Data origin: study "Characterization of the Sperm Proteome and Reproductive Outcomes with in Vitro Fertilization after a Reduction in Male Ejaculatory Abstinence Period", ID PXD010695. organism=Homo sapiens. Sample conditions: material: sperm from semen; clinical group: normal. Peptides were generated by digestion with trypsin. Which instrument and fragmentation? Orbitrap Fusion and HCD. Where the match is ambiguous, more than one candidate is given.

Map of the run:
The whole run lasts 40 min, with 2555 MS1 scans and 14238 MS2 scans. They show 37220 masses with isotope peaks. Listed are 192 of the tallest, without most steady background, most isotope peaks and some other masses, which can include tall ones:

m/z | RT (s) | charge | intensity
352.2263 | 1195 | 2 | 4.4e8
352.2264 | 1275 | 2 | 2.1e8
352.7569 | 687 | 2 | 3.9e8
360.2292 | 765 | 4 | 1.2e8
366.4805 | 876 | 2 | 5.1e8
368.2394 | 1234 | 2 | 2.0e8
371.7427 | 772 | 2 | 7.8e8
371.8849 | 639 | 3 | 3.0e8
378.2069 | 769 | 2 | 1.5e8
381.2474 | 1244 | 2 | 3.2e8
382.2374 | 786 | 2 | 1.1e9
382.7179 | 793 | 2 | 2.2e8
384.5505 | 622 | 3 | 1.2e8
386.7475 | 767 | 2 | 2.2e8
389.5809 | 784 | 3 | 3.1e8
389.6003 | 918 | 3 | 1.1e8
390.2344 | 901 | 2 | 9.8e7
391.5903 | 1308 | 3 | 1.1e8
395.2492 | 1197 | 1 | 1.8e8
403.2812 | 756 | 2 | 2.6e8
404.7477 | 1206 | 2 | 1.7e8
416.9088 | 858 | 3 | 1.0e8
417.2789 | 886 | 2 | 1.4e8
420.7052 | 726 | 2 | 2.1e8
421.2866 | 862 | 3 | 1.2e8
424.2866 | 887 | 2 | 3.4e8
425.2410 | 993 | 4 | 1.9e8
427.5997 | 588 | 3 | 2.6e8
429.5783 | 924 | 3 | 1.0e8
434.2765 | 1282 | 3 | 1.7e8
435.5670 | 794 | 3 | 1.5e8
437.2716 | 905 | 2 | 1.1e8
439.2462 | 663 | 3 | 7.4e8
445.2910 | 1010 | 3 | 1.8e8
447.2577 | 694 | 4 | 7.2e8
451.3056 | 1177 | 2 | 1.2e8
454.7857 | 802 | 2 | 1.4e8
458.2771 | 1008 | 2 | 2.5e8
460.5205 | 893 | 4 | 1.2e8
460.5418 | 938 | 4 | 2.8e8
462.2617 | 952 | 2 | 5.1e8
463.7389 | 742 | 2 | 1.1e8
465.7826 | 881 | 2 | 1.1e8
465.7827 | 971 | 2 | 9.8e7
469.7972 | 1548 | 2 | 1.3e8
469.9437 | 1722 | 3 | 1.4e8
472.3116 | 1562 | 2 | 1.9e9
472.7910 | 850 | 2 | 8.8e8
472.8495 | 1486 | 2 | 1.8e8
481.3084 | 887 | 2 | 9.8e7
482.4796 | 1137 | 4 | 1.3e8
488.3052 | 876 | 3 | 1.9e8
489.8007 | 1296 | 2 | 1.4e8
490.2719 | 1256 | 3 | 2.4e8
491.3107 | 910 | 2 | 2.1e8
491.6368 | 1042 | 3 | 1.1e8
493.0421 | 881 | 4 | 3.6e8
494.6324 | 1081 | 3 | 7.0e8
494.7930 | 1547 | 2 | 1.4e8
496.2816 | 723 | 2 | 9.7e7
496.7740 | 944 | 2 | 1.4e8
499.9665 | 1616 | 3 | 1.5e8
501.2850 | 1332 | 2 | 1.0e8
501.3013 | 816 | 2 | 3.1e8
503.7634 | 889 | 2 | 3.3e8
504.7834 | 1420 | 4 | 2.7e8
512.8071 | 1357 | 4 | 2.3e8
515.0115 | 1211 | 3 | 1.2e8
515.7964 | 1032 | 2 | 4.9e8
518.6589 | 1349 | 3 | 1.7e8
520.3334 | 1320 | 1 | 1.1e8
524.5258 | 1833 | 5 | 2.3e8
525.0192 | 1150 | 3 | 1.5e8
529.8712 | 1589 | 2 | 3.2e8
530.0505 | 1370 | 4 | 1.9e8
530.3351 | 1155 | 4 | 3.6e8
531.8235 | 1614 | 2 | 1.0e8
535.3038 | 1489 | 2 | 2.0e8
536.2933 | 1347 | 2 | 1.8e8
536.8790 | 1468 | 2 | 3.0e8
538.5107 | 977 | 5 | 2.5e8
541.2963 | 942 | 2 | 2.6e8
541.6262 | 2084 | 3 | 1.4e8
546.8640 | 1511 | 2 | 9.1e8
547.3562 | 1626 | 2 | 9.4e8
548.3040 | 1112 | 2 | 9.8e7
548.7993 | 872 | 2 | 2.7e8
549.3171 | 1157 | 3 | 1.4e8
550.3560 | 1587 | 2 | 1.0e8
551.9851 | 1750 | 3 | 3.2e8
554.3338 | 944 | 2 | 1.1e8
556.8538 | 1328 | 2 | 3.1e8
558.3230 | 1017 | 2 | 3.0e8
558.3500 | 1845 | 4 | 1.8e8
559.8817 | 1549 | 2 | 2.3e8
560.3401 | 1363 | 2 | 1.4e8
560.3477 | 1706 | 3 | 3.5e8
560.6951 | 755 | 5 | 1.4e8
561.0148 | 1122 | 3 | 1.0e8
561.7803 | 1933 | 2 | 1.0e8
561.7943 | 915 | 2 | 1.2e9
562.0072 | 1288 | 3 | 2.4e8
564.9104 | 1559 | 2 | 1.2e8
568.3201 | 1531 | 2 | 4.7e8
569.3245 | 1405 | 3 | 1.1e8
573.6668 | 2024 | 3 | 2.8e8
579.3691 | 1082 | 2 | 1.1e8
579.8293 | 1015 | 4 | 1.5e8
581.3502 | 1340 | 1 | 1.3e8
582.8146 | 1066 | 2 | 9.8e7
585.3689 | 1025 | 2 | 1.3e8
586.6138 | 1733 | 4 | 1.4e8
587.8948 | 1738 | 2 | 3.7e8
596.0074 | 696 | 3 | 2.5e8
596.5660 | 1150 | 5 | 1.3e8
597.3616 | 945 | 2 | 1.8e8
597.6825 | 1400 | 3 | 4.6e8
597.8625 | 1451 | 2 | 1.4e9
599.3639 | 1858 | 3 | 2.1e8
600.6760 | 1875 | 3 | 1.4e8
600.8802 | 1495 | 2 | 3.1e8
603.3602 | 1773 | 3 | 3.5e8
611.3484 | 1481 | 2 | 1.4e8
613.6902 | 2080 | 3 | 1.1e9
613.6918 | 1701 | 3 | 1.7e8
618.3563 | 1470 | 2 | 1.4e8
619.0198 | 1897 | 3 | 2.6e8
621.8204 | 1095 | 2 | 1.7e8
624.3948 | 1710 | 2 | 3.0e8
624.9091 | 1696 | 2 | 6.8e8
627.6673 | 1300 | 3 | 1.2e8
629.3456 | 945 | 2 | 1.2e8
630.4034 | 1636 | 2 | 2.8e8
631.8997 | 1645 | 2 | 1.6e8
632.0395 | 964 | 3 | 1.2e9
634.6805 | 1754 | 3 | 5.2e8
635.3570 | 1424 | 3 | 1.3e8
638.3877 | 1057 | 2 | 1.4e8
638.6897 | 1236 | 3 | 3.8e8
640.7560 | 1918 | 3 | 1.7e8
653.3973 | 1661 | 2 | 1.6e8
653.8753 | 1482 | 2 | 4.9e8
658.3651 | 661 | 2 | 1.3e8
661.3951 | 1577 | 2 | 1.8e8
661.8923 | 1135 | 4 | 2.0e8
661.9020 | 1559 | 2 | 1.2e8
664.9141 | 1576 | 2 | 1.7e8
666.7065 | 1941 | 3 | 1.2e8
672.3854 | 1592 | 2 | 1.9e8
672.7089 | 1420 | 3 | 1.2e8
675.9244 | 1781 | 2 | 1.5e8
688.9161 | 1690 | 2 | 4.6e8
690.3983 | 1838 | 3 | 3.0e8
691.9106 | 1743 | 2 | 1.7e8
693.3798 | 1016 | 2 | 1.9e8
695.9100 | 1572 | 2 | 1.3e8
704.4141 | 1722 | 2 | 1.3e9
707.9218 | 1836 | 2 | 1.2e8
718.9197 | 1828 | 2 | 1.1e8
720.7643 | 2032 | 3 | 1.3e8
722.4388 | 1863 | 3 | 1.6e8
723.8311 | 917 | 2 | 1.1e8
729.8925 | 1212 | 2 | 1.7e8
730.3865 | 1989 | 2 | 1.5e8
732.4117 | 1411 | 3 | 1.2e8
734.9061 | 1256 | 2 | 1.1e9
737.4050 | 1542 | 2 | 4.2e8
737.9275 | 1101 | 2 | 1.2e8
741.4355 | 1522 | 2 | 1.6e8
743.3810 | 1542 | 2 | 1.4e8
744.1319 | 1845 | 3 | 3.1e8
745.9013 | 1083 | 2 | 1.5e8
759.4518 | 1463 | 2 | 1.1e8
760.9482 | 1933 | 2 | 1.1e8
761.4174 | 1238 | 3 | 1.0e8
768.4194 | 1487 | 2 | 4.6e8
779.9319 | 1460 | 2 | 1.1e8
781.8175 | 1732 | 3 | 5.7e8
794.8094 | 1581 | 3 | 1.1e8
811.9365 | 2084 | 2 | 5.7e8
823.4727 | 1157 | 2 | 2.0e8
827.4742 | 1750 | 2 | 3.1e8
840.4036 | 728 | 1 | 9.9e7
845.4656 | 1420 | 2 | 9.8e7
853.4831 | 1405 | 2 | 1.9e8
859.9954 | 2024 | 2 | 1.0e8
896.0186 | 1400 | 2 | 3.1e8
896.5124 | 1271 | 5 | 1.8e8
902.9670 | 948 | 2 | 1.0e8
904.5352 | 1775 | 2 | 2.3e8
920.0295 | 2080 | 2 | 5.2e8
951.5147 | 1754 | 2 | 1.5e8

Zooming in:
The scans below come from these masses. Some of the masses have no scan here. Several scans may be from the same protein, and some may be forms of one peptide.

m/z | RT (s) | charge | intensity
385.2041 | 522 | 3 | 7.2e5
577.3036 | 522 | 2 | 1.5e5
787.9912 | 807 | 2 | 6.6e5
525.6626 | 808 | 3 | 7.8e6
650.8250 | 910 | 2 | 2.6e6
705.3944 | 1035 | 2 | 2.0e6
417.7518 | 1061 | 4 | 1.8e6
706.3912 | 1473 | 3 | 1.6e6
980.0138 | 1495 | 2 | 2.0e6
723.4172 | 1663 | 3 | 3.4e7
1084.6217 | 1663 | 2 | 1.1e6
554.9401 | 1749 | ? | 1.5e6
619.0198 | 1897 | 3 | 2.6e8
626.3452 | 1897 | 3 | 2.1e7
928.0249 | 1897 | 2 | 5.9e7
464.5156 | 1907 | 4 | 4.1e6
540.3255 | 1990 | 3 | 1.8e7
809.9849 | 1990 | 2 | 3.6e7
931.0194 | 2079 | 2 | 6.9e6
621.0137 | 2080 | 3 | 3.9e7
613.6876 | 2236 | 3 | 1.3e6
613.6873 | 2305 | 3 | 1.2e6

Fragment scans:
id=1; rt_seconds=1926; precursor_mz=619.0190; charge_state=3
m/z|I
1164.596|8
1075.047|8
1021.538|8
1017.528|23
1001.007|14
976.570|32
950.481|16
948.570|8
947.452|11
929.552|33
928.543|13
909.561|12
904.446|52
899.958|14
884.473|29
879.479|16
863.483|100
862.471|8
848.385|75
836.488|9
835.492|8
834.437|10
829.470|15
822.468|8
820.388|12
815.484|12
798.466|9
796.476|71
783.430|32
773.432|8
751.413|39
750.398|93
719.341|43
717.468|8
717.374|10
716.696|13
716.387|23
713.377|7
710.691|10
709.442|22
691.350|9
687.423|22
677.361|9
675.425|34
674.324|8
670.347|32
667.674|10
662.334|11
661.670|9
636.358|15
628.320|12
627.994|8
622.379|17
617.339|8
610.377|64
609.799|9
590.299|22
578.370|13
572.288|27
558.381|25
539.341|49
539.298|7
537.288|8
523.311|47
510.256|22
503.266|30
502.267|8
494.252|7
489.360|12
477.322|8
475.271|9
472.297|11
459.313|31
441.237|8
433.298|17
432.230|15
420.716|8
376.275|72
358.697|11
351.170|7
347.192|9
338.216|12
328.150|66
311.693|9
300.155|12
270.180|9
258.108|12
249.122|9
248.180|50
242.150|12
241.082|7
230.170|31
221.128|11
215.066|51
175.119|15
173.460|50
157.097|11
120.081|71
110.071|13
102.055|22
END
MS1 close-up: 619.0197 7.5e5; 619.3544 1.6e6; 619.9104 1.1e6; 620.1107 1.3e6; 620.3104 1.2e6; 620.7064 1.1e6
Peak annotations: 376.28 y1, 523.31 y2, 622.38 y3, 311.69 y3^2+, 879.48 y5, 537.29 b3, 636.36 b4, 750.40 b6, 863.48 b7, 976.57 b8, 459.31 y2-CH4SO, 558.38 y3-CH4SO, 687.42 y4-CH4SO, 815.48 y5-CH4SO, 835.49 a7, 948.57 a8, 102.06 imm(E), 230.17 tag ion
Interpretation: [TMT6plex]-GYSVGGLLQEVM[Oxidation]K[TMT6plex]
Confidence in the match: 99%
Protein: A-kinase anchor protein 4 (AKAP4, Q5JQC9)

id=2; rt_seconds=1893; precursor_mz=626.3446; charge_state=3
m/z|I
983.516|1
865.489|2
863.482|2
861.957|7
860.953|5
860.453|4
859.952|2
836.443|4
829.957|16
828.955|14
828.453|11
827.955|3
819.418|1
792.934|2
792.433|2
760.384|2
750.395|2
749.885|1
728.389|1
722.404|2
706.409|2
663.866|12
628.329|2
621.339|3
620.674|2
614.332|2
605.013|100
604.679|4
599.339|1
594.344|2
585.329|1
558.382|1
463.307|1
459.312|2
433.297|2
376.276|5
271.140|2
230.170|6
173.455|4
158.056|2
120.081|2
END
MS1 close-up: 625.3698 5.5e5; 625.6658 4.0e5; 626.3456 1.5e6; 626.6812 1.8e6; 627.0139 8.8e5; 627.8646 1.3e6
Peak annotations: 376.28 y1, 621.34 y9^2+, 750.40 b6, 863.48 b7, 459.31 y2-CH4SO, 558.38 y3-CH4SO, 722.40 a6, 605.01 parent-CH4SO^3+, 620.67 parent-NH3^3+, 230.17 tag ion
Interpretation: [TMT6plex]-GYSVGGLLQEVM[Oxidation]K[TMT6plex] + a sodium ion in place of a proton (+21.982 Da) (site open)
Confidence in the match: 35%
Protein: A-kinase anchor protein 4 (AKAP4, Q5JQC9), if the peptide is right

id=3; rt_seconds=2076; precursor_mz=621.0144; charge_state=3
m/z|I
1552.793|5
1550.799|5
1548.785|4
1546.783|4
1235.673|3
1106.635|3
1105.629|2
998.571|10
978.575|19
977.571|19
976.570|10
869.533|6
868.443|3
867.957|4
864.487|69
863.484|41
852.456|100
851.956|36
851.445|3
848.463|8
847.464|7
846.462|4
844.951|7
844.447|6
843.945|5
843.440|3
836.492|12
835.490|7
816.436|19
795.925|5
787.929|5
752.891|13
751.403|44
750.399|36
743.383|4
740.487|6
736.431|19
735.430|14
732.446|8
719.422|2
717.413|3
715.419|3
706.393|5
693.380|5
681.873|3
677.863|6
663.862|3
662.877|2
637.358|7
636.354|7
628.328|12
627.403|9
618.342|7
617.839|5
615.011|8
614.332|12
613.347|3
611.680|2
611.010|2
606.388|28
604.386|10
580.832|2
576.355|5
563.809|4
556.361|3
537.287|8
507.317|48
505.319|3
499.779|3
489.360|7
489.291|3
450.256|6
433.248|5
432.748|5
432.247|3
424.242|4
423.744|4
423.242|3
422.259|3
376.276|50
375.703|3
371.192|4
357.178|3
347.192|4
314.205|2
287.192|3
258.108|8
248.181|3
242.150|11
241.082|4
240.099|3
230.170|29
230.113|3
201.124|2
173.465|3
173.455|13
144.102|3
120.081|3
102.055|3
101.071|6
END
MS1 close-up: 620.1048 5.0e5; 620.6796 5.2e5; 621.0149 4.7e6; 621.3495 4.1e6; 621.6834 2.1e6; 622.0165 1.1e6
Against scan 1, this peptide measures about 5.99 Da heavier. Shared peaks include that scan's b3, b4, b6, b7, b8 and y1.
Peak annotations: 376.28 y1, 507.32 y2, 606.39 y3, 499.78 y6^2+, 613.35 y9^2+, 662.88 y10^2+, 706.39 y11^2+, 787.93 y12^2+, 287.19 b1, 450.26 b2, 537.29 b3, 636.35 b4, 693.38 b5, 750.40 b6, 863.48 b7, 976.57 b8, 868.44 y5-NH3, 432.25 b2-H2O, 618.34 b4-H2O, 422.26 a2, 835.49 a7, 615.01 parent-H2O^3+, 101.07 imm(Q), 230.17 tag ion
Interpretation: [TMT6plex]-GYSVGGLLQEVMK[TMT6plex], carrying a sodium ion in place of a proton (+21.982 Da) at an undetermined site
Confidence in the match: 90%
Protein: A-kinase anchor protein 4 (AKAP4, Q5JQC9)

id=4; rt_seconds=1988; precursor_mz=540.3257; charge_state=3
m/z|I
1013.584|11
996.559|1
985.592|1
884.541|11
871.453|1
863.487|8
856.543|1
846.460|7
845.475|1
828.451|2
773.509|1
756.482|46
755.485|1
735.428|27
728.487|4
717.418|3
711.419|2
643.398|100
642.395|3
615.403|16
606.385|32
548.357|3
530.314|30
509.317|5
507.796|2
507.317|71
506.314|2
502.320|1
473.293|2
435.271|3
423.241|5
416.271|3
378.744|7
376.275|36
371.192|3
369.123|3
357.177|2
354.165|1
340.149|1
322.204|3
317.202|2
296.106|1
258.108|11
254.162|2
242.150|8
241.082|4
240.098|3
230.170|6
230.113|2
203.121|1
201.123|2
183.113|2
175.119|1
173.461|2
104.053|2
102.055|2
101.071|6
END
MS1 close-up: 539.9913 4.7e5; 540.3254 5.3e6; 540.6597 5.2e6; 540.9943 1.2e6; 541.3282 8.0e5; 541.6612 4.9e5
Compared with scan 3, the neutral mass is about 242.07 Da lighter. The peaks in common include scan 3's y1, y2 and y3.
Peak annotations: 376.28 y1, 507.32 y2, 254.16 y2^2+, 606.39 y3, 735.43 y4, 863.49 y5, 317.20 b1, 416.27 b2, 473.29 b3, 530.31 b4, 643.40 b5, 756.48 b6, 884.54 b7, 1013.58 b8, 717.42 y4-H2O, 845.48 y5-H2O, 846.46 y5-NH3, 423.24 y5-H2O^2+, 996.56 b8-NH3, 502.32 a4, 615.40 a5, 728.49 a6, 856.54 a7, 985.59 a8, 230.11 internal QE-CO, 240.10 internal QE-H2O, 242.15 internal LQ, 258.11 internal QE, 357.18 internal QEV, 371.19 internal LQE, 101.07 imm(Q), 102.06 imm(E), 104.05 imm(M), 230.17 tag ion
Interpretation: [TMT6plex]-SVGGLLQEVMK[TMT6plex]
Confidence in the match: 99%
Protein: A-kinase anchor protein 4 (AKAP4, Q5JQC9)

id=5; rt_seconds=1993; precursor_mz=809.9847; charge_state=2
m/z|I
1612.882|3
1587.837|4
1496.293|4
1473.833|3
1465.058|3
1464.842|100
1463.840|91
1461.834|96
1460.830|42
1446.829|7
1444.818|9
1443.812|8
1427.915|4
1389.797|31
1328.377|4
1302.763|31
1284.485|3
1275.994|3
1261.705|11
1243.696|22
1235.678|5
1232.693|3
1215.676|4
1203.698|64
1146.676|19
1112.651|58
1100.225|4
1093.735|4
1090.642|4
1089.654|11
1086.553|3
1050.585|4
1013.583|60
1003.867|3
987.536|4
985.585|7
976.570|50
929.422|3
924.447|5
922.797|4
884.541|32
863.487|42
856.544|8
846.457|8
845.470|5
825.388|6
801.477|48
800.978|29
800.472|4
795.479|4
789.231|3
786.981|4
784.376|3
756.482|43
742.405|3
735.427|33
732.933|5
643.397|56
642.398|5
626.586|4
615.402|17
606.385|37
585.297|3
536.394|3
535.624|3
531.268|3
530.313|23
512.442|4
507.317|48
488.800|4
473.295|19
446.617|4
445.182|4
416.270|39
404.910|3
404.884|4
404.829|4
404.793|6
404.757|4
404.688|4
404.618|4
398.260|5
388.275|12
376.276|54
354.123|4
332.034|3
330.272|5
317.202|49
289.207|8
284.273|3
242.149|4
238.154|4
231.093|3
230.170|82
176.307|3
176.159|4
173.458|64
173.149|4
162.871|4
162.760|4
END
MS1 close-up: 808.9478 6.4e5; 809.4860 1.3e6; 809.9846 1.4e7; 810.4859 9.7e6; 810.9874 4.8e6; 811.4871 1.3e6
Same neutral mass as scan 4, at another charge and at about the same time. Shared peaks include that scan's b6, b7, b8, y1, y2, y3, y4 and y5.
Peak annotations: 376.28 y1, 507.32 y2, 606.39 y3, 735.43 y4, 863.49 y5, 976.57 y6, 1089.65 y7, 1146.68 y8, 1203.70 y9, 1302.76 y10, 317.20 b1, 416.27 b2, 473.30 b3, 530.31 b4, 643.40 b5, 756.48 b6, 884.54 b7, 1013.58 b8, 1112.65 b9, 1243.70 b10, 845.47 y5-H2O, 846.46 y5-NH3, 398.26 b2-H2O, 289.21 a1, 388.28 a2, 615.40 a5, 856.54 a7, 985.59 a8, 800.98 parent-H2O^2+, 801.48 parent-NH3^2+, 242.15 internal LQ, 230.17 tag ion
Interpretation: [TMT6plex]-SVGGLLQEVMK[TMT6plex]
Confidence in the match: 99%
Protein: A-kinase anchor protein 4 (AKAP4, Q5JQC9)

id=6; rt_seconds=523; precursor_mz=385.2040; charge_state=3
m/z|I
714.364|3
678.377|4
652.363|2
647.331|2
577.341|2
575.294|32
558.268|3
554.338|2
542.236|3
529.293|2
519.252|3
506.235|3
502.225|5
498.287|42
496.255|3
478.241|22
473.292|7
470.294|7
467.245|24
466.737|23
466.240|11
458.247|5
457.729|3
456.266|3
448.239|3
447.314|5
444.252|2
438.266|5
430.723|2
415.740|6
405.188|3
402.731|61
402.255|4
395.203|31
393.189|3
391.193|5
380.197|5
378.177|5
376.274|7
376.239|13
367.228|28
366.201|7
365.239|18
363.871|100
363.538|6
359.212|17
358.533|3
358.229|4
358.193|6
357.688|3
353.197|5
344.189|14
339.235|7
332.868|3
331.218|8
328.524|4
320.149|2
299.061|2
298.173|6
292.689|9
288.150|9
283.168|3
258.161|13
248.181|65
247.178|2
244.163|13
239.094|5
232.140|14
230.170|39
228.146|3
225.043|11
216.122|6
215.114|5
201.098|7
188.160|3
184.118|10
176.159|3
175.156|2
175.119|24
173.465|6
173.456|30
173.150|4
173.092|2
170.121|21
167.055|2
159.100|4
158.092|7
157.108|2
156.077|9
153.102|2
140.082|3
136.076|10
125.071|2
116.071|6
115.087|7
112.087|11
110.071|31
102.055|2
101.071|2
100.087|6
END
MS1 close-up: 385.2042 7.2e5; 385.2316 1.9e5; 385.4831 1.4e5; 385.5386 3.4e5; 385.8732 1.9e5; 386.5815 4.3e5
Peak annotations: 175.12 y1, 232.14 y2, 395.20 y3, 542.24 y4, 320.15 y5^2+, 359.21 b1, 258.16 b2^2+, 157.11 y1-H2O, 158.09 y1-NH3, 215.11 y2-NH3, 378.18 y3-NH3, 478.24 y4-CH4SO, 575.29 y5-CH4SO, 288.15 y5-CH4SO^2+, 498.29 b2-NH3, 298.17 b3-NH3^2+, 331.22 a1, 363.87 parent-CH4SO^3+, 102.06 imm(E), 112.09 imm(R-NH3), 136.08 imm(Y), 230.17 tag ion
Interpretation: [TMT6plex]-ERPM[Oxidation]YGR
Confidence in the match: 99%
Protein: Emerin (EMD, P50402)

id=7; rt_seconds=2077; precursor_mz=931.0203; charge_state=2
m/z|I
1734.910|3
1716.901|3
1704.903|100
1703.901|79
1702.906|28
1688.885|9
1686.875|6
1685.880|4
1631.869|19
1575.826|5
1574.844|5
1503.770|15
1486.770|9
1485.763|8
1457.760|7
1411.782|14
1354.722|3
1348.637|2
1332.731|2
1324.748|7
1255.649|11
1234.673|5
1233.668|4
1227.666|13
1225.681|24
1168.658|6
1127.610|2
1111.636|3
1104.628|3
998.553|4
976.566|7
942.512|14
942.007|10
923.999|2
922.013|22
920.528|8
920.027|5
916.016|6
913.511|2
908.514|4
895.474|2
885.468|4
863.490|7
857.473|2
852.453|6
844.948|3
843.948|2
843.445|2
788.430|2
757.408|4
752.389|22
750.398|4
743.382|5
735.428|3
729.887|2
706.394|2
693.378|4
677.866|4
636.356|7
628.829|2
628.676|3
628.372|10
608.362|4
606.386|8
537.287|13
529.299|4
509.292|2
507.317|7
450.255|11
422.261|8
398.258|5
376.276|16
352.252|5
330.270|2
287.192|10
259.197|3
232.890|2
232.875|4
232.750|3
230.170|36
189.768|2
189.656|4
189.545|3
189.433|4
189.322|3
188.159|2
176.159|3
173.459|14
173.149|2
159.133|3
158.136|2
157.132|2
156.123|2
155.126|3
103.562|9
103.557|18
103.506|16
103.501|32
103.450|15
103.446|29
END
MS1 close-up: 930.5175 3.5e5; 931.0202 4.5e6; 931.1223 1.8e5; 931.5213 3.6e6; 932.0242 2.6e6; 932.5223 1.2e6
Same neutral mass as scan 3, in a different charge state and at about the same time. Shared peaks include that scan's b5, b6, b7, b8, y1, y2, y3 and y11^2+.
Peak annotations: 376.28 y1, 507.32 y2, 606.39 y3, 757.41 y4, 885.47 y5, 998.55 y6, 1111.64 y7, 1168.66 y8, 1225.68 y9, 1324.75 y10, 1411.78 y11, 706.39 y11^2+, 1574.84 y12, 287.19 b1, 450.26 b2, 537.29 b3, 636.36 b4, 693.38 b5, 750.40 b6, 863.49 b7, 976.57 b8, 1104.63 b9, 1255.65 b10, 1354.72 b11, 1485.76 b12, 259.20 a1, 422.26 a2, 509.29 a3, 608.36 a4, 1457.76 a12, 922.01 parent-H2O^2+, 230.17 tag ion, 1486.77 b12 isotope
Interpretation: [TMT6plex]-GYSVGGLLQEVMK[TMT6plex] + a sodium ion in place of a proton (+21.982 Da) (site open)
Confidence in the match: 90%
Protein: A-kinase anchor protein 4 (AKAP4, Q5JQC9)

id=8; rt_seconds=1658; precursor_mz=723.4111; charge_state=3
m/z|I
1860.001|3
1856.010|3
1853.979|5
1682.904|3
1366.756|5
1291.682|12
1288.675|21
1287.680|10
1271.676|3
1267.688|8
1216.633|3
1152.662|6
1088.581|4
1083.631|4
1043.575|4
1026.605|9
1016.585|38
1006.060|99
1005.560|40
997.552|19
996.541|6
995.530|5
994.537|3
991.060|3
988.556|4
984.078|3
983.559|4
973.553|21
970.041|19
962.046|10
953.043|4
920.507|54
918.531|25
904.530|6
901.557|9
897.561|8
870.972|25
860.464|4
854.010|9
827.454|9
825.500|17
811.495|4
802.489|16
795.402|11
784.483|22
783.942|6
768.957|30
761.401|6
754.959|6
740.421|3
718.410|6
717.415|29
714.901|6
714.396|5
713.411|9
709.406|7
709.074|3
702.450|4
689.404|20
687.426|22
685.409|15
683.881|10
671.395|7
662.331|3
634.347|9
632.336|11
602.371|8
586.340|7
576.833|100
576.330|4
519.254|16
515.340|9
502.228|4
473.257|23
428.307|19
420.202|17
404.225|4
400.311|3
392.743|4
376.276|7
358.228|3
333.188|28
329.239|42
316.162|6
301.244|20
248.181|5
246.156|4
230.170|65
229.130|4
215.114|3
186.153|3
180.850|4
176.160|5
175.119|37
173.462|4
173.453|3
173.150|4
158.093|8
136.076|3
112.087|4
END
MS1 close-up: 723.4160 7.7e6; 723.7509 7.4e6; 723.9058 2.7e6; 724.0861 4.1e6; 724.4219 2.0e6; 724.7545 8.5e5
Peak annotations: 175.12 y1, 246.16 y2, 333.19 y3, 519.25 y5, 632.34 y6, 795.40 y7, 1152.66 y8, 576.83 y8^2+, 1267.69 y9, 634.35 y9^2+, 1366.76 y10, 683.88 y10^2+, 740.42 y11^2+, 783.94 y12^2+, 827.45 y13^2+, 870.97 y14^2+, 920.51 y15^2+, 329.24 b1, 428.31 b2, 515.34 b3, 602.37 b4, 689.40 b5, 802.49 b6, 901.56 b7, 1016.59 b8, 687.43 b9^2+, 768.96 b10^2+, 825.50 b11^2+, 854.01 b12^2+, 918.53 b13^2+, 962.05 b14^2+, 158.09 y1-NH3, 229.13 y2-NH3, 316.16 y3-NH3, 502.23 y5-NH3, 671.40 b5-H2O, 784.48 b6-H2O, 953.04 b14-H2O^2+, 988.56 b15-H2O^2+, 301.24 a1, 400.31 a2, 717.42 parent-H2O^3+, 112.09 imm(R-NH3), 136.08 imm(Y), 230.17 tag ion
Interpretation: [TMT6plex]-VVSSSIVDK[TMT6plex]YIGESAR
Confidence in the match: 90%
Protein: 26S proteasome regulatory subunit 10B (PSMC6, P62333)

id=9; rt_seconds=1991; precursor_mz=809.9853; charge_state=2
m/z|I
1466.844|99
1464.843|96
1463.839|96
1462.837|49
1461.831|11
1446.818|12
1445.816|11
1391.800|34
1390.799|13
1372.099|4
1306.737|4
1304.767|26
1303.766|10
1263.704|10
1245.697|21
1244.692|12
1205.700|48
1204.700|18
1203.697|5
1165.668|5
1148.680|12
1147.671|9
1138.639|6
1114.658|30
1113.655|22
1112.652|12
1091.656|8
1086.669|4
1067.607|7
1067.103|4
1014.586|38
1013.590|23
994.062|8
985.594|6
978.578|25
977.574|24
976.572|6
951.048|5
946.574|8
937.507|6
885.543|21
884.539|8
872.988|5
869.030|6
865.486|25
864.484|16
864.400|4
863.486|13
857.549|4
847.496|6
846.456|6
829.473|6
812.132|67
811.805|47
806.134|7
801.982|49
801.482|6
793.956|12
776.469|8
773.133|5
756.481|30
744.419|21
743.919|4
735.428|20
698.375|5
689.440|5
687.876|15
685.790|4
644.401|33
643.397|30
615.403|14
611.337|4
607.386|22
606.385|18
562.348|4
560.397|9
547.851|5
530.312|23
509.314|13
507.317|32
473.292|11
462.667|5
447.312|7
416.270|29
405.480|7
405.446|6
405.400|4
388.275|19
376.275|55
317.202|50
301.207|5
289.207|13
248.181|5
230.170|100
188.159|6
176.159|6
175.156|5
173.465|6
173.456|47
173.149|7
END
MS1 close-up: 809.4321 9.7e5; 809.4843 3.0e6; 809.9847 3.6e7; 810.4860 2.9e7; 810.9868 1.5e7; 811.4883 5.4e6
The same neutral mass as scan 4, at another charge and at about the same time. The peaks in common include that scan's b6, b7, b8, y1, y2, y3, y4 and y5.
Peak annotations: 376.28 y1, 507.32 y2, 606.39 y3, 735.43 y4, 863.49 y5, 976.57 y6, 1203.70 y9, 317.20 b1, 416.27 b2, 473.29 b3, 530.31 b4, 643.40 b5, 756.48 b6, 884.54 b7, 1013.59 b8, 1112.65 b9, 846.46 y5-NH3, 289.21 a1, 388.28 a2, 615.40 a5, 985.59 a8, 230.17 tag ion
Interpretation: [TMT6plex]-SVGGLLQEVMK[TMT6plex]
Confidence in the match: 99%
Protein: A-kinase anchor protein 4 (AKAP4, Q5JQC9)

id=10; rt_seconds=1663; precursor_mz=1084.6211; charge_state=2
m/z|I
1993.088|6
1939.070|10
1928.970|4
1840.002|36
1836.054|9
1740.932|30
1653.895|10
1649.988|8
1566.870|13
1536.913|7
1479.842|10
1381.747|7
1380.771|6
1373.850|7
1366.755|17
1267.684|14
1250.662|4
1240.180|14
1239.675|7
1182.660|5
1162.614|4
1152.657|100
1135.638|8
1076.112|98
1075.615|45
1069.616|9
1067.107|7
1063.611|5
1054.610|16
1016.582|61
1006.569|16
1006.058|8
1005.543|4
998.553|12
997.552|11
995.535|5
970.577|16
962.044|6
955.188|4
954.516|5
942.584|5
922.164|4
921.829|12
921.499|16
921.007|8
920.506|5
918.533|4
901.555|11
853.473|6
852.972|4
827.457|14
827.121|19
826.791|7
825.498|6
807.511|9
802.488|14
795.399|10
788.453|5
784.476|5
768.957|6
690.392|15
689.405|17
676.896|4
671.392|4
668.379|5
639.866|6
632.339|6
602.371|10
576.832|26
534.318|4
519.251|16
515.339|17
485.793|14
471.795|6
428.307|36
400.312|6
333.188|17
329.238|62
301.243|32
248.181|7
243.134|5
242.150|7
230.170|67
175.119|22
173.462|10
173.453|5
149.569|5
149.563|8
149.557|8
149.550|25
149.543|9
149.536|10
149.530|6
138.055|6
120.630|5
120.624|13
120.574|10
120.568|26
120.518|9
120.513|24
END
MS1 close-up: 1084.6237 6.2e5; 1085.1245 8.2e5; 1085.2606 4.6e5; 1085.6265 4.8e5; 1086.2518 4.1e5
Same neutral mass as scan 8, in a different charge state and at about the same time. Shared peaks include scan 8's y6, y7, y8, y8^2+, y9, y10, y13^2+ and y15^2+.
Peak annotations: 175.12 y1, 333.19 y3, 519.25 y5, 632.34 y6, 795.40 y7, 1152.66 y8, 576.83 y8^2+, 1267.68 y9, 1366.76 y10, 1479.84 y11, 1566.87 y12, 1653.90 y13, 827.46 y13^2+, 1740.93 y14, 1840.00 y15, 920.51 y15^2+, 329.24 b1, 428.31 b2, 515.34 b3, 602.37 b4, 689.41 b5, 802.49 b6, 901.56 b7, 1016.58 b8, 1373.85 b9, 1536.91 b10, 768.96 b10^2+, 1649.99 b11, 825.50 b11^2+, 1836.05 b13, 918.53 b13^2+, 962.04 b14^2+, 1135.64 y8-NH3, 1250.66 y9-NH3, 671.39 b5-H2O, 784.48 b6-H2O, 301.24 a1, 400.31 a2, 1075.62 parent-H2O^2+, 1076.11 parent-NH3^2+, 230.17 tag ion, 921.01 y15^2+ isotope
Interpretation: [TMT6plex]-VVSSSIVDK[TMT6plex]YIGESAR
Confidence in the match: 99%
Protein: 26S proteasome regulatory subunit 10B (PSMC6, P62333)

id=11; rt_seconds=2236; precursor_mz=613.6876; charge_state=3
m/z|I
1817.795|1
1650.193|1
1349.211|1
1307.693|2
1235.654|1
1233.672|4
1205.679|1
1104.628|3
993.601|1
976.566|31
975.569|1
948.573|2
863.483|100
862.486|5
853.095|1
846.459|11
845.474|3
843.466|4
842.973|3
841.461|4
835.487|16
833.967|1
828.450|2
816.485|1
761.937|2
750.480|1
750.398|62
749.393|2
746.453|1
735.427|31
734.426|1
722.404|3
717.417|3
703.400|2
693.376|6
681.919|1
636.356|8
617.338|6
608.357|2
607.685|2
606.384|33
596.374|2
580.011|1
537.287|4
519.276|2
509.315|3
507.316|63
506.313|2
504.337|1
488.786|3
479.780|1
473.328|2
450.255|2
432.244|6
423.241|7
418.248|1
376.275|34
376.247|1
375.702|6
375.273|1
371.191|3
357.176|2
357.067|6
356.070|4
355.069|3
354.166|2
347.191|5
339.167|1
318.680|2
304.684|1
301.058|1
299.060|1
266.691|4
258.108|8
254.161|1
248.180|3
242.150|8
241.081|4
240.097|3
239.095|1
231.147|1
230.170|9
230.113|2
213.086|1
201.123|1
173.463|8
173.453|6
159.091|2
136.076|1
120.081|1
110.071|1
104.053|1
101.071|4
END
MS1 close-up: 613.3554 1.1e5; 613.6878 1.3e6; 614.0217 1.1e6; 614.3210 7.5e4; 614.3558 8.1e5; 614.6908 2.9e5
Compared with scan 1, this peptide measures about 15.99 Da lighter. Recurring here: scan 1's b3, b4, b6, b7, b8 and y1. Shifted by that mass: scan 1's y2 to 507.32, y3 to 606.38.
Peak annotations: 376.28 y1, 507.32 y2, 254.16 y2^2+, 606.38 y3, 735.43 y4, 432.24 y5^2+, 488.79 y6^2+, 450.26 b2, 537.29 b3, 636.36 b4, 693.38 b5, 750.40 b6, 863.48 b7, 976.57 b8, 1104.63 b9, 1233.67 b10, 717.42 y4-H2O, 846.46 y5-NH3, 423.24 y5-H2O^2+, 479.78 y6-H2O^2+, 519.28 b3-H2O, 845.47 b7-H2O, 608.36 a4, 722.40 a6, 835.49 a7, 948.57 a8, 1205.68 a10, 607.69 parent-H2O^3+, 230.11 internal QE-CO, 240.10 internal QE-H2O, 242.15 internal LQ, 258.11 internal QE, 339.17 internal QEV-H2O, 357.18 internal QEV, 371.19 internal LQE, 101.07 imm(Q), 104.05 imm(M), 136.08 imm(Y), 230.17 tag ion
Interpretation: [TMT6plex]-GYSVGGLLQEVMK[TMT6plex]
Confidence in the match: 99%
Protein: A-kinase anchor protein 4 (AKAP4, Q5JQC9)

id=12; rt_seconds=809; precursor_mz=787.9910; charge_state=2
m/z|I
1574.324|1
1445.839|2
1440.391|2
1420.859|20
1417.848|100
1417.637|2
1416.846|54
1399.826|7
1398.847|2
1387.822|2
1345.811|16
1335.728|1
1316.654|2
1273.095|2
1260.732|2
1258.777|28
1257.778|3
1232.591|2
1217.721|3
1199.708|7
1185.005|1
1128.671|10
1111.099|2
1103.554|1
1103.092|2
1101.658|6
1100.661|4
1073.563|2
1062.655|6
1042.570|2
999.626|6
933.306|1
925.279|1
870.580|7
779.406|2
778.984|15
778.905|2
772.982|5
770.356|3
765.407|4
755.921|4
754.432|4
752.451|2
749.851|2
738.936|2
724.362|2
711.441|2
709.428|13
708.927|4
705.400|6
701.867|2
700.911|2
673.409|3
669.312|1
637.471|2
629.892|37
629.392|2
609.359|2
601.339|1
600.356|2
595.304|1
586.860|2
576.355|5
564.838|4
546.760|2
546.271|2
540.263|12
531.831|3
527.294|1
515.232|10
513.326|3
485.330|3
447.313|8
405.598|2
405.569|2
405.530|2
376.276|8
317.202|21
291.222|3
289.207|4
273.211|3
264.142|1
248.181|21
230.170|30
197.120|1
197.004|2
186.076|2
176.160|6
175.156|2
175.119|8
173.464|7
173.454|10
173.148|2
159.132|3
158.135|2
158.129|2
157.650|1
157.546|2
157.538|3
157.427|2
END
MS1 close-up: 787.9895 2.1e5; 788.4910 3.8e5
Peak annotations: 376.28 y1, 447.31 y2, 576.36 y3, 705.40 y4, 1062.66 y5, 531.83 y5^2+, 1258.78 y7, 629.89 y7^2+, 317.20 b1, 513.33 b3, 870.58 b4, 999.63 b5, 1128.67 b6, 564.84 b6^2+, 1199.71 b7, 600.36 b7^2+, 289.21 a1, 485.33 a3, 778.98 parent-H2O^2+, 230.17 tag ion
Interpretation: [TMT6plex]-SPVK[TMT6plex]EEAK[TMT6plex]
Confidence in the match: 99%
Protein: Neurofilament heavy polypeptide (NEFH, P12036)

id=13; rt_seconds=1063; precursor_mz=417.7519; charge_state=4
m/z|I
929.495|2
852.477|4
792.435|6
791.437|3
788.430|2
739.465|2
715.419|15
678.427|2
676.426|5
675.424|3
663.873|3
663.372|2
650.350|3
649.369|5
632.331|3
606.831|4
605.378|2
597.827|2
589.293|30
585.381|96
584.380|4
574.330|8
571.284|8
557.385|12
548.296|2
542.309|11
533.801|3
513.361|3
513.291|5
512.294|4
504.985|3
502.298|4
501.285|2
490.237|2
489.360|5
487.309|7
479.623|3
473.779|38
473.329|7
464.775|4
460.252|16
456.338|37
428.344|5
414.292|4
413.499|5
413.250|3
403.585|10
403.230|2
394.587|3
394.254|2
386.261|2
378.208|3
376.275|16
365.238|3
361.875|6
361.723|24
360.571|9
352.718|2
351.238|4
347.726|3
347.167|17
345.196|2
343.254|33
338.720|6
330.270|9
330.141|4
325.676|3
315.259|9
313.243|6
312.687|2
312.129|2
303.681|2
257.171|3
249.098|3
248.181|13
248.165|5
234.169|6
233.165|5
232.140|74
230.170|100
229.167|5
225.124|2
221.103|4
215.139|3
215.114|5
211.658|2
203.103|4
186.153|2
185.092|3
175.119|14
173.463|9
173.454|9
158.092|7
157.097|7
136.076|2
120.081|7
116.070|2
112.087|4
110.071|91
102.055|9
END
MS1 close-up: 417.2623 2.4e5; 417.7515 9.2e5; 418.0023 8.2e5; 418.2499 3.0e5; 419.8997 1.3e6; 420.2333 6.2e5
Peak annotations: 175.12 y1, 232.14 y2, 347.17 y3, 460.25 y4, 589.29 y5, 473.78 y6^2+, 542.31 y7^2+, 361.88 y7^3+, 606.83 y8^2+, 663.37 y9^2+, 343.25 b1, 456.34 b2, 585.38 b3, 361.72 b4^2+, 360.57 b5^3+, 403.59 b6^3+, 479.62 b8^3+, 158.09 y1-NH3, 215.11 y2-NH3, 330.14 y3-NH3, 571.28 y5-H2O, 464.78 y6-H2O^2+, 533.80 y7-NH3^2+, 597.83 y8-H2O^2+, 352.72 b4-H2O^2+, 315.26 a1, 428.34 a2, 557.39 a3, 413.25 parent-H2O^4+, 413.50 parent-NH3^4+, 487.31 internal K[TMT6plex]E, 715.42 internal K[TMT6plex]EID, 102.06 imm(E), 110.07 imm(H), 112.09 imm(R-NH3), 230.17 tag ion, 663.87 y9^2+ isotope
Interpretation: [TMT6plex]-LLEHK[TMT6plex]EIDGR
Confidence in the match: 99%
Protein: 26S proteasome regulatory subunit 10B (PSMC6, P62333)

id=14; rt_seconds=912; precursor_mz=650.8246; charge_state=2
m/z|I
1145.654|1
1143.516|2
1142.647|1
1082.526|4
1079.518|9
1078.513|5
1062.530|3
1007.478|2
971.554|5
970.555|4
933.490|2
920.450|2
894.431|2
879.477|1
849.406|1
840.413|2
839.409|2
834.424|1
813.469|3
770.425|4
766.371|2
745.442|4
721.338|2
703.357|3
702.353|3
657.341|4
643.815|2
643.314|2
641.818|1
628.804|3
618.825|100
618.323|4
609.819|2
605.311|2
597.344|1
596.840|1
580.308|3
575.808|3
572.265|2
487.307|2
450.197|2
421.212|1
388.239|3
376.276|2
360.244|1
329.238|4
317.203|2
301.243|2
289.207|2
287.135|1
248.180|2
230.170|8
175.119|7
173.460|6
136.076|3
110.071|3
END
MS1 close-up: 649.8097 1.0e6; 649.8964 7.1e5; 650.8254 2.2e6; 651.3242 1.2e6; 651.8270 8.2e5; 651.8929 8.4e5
Peak annotations: 175.12 y1, 580.31 y4, 766.37 y6, 317.20 b1, 388.24 b2, 721.34 b5, 834.42 b6, 287.14 y2-NH3, 450.20 y3-NH3, 849.41 y7-CH4SO, 920.45 y8-CH4SO, 657.34 b5-CH4SO, 770.43 b6-CH4SO, 933.49 b7-CH4SO, 1062.53 b8-CH4SO, 289.21 a1, 360.24 a2, 618.83 parent-CH4SO^2+, 641.82 parent-H2O^2+, 136.08 imm(Y), 230.17 tag ion
Interpretation: [TMT6plex]-SAM[Oxidation]GELYER
Confidence in the match: 90%
Protein: Neurofilament heavy polypeptide (NEFH, P12036)

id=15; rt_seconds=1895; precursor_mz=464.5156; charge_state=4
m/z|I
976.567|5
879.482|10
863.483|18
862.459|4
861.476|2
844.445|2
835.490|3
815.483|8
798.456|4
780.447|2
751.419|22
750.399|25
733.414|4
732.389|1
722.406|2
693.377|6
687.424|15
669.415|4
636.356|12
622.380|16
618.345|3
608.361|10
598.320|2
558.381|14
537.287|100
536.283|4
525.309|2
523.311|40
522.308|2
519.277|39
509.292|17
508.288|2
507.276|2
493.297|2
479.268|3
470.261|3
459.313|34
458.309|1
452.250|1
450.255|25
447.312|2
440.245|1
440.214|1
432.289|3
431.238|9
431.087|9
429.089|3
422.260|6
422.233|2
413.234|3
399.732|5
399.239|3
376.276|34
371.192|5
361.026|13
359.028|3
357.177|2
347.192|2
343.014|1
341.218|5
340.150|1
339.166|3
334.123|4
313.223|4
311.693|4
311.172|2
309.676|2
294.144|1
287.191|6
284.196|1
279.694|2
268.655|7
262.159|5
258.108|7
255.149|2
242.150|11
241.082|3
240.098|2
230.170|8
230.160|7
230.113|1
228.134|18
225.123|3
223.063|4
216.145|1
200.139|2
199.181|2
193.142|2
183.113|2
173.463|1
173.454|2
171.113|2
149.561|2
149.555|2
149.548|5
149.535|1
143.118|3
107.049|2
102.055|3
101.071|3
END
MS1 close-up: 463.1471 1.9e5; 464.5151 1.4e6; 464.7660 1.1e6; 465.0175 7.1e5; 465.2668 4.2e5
The same neutral mass as scan 1, at another charge. Shared peaks include that scan's b6, b7, b8, y1, y2, y3, y3^2+ and y5.
Peak annotations: 376.28 y1, 523.31 y2, 262.16 y2^2+, 622.38 y3, 311.69 y3^2+, 751.42 y4, 879.48 y5, 440.25 y5^2+, 287.19 b1, 450.26 b2, 537.29 b3, 636.36 b4, 693.38 b5, 750.40 b6, 863.48 b7, 976.57 b8, 459.31 y2-CH4SO, 230.16 y2-CH4SO^2+, 558.38 y3-CH4SO, 279.69 y3-CH4SO^2+, 687.42 y4-CH4SO, 733.41 y4-H2O, 815.48 y5-CH4SO, 861.48 y5-H2O, 862.46 y5-NH3, 431.24 y5-H2O^2+, 519.28 b3-H2O, 618.35 b4-H2O, 732.39 b6-H2O, 422.26 a2, 509.29 a3, 608.36 a4, 722.41 a6, 835.49 a7, 143.12 internal GL-CO, 171.11 internal GL, 228.13 internal GGL, 230.11 internal QE-CO, 240.10 internal QE-H2O, 242.15 internal LQ, 258.11 internal QE, 284.20 internal GLL, 339.17 internal QEV-H2O, 341.22 internal GGLL, 357.18 internal QEV, 371.19 internal LQE, 470.26 internal LQEV, 101.07 imm(Q), 102.06 imm(E), 230.17 tag ion
Interpretation: [TMT6plex]-GYSVGGLLQEVM[Oxidation]K[TMT6plex]
Confidence in the match: 99%
Protein: A-kinase anchor protein 4 (AKAP4, Q5JQC9)

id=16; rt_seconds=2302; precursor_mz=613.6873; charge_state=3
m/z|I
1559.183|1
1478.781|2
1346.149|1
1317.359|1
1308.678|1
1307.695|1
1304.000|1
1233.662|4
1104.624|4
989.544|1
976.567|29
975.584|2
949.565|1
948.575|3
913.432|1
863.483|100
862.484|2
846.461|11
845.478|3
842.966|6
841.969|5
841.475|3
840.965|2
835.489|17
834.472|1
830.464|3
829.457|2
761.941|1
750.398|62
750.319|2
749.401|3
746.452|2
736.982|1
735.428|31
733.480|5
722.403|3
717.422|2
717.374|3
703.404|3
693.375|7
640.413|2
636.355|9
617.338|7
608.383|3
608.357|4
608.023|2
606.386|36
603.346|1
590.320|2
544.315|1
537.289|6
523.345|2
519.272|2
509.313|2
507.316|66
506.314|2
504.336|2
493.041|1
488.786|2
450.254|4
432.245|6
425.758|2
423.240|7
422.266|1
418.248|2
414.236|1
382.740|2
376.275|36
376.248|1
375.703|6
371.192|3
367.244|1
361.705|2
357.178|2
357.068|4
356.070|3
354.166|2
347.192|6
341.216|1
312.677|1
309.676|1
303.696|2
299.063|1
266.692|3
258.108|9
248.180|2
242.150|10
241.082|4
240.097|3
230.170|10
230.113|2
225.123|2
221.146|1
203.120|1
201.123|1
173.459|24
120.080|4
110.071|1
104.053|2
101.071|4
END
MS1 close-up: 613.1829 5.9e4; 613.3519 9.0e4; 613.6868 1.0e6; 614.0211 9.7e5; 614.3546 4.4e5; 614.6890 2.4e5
Same precursor as scan 11. Recurring here: that scan's b9, b10, y1, y2, y3, y4, y5^2+ and y6^2+.
Peak annotations: 376.28 y1, 507.32 y2, 606.39 y3, 303.70 y3^2+, 735.43 y4, 432.25 y5^2+, 488.79 y6^2+, 450.25 b2, 537.29 b3, 636.36 b4, 693.38 b5, 750.40 b6, 863.48 b7, 976.57 b8, 1104.62 b9, 1233.66 b10, 717.42 y4-H2O, 846.46 y5-NH3, 423.24 y5-H2O^2+, 519.27 b3-H2O, 845.48 b7-H2O, 608.36 a4, 722.40 a6, 835.49 a7, 948.58 a8, 230.11 internal QE-CO, 240.10 internal QE-H2O, 242.15 internal LQ, 258.11 internal QE, 341.22 internal GGLL, 357.18 internal QEV, 371.19 internal LQE, 101.07 imm(Q), 104.05 imm(M), 230.17 tag ion
Interpretation: [TMT6plex]-GYSVGGLLQEVMK[TMT6plex]
Confidence in the match: 99%
Protein: A-kinase anchor protein 4 (AKAP4, Q5JQC9)

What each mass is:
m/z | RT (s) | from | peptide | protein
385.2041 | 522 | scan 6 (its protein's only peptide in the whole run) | [TMT6plex]-ERPM[Oxidation]YGR | EMD (rests on one peptide)
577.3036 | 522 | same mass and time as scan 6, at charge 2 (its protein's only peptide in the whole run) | [TMT6plex]-ERPM[Oxidation]YGR | EMD (rests on one peptide)
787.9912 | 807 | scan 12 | [TMT6plex]-SPVK[TMT6plex]EEAK[TMT6plex] | NEFH
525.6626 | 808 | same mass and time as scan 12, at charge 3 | [TMT6plex]-SPVK[TMT6plex]EEAK[TMT6plex] | NEFH
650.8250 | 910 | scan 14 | [TMT6plex]-SAM[Oxidation]GELYER | NEFH
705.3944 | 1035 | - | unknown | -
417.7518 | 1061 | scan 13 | [TMT6plex]-LLEHK[TMT6plex]EIDGR | PSMC6
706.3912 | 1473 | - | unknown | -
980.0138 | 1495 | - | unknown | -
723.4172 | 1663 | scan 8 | [TMT6plex]-VVSSSIVDK[TMT6plex]YIGESAR | PSMC6
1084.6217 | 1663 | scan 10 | [TMT6plex]-VVSSSIVDK[TMT6plex]YIGESAR | PSMC6
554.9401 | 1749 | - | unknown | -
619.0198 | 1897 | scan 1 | [TMT6plex]-GYSVGGLLQEVM[Oxidation]K[TMT6plex] | AKAP4
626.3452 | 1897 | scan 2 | [TMT6plex]-GYSVGGLLQEVM[Oxidation]K[TMT6plex], carrying a sodium ion in place of a proton (+21.982 Da) at an undetermined site (only a guess) | AKAP4, if the peptide is right
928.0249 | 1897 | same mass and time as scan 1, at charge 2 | [TMT6plex]-GYSVGGLLQEVM[Oxidation]K[TMT6plex] | AKAP4
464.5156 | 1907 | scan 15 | [TMT6plex]-GYSVGGLLQEVM[Oxidation]K[TMT6plex] | AKAP4
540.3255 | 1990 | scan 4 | [TMT6plex]-SVGGLLQEVMK[TMT6plex] | AKAP4
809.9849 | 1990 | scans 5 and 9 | [TMT6plex]-SVGGLLQEVMK[TMT6plex] | AKAP4
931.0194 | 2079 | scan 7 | [TMT6plex]-GYSVGGLLQEVMK[TMT6plex] with a sodium ion in place of a proton (+21.982 Da); the site is not settled | AKAP4
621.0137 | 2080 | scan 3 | [TMT6plex]-GYSVGGLLQEVMK[TMT6plex] with a sodium ion in place of a proton (+21.982 Da) (unlocalised) | AKAP4
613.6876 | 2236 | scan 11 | [TMT6plex]-GYSVGGLLQEVMK[TMT6plex] | AKAP4
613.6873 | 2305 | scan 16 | [TMT6plex]-GYSVGGLLQEVMK[TMT6plex] | AKAP4

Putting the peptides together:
- Scans 1, 3, 4, 5, 7, 9, 11, 15 and 16: 2 peptides of A-kinase anchor protein 4 (AKAP4, Q5JQC9). These scans cover residues 815-827 of its 854 residues. Scan 2 may belong here too.
- Scans 8, 10 and 13: 2 peptides of 26S proteasome regulatory subunit 10B (PSMC6, P62333). These scans cover residues 16-25 and 198-213 of its 389 residues.
- Scans 12 and 14: 2 peptides of Neurofilament heavy polypeptide (NEFH, P12036). These scans cover residues 140-148 and 518-525 of its 1020 residues.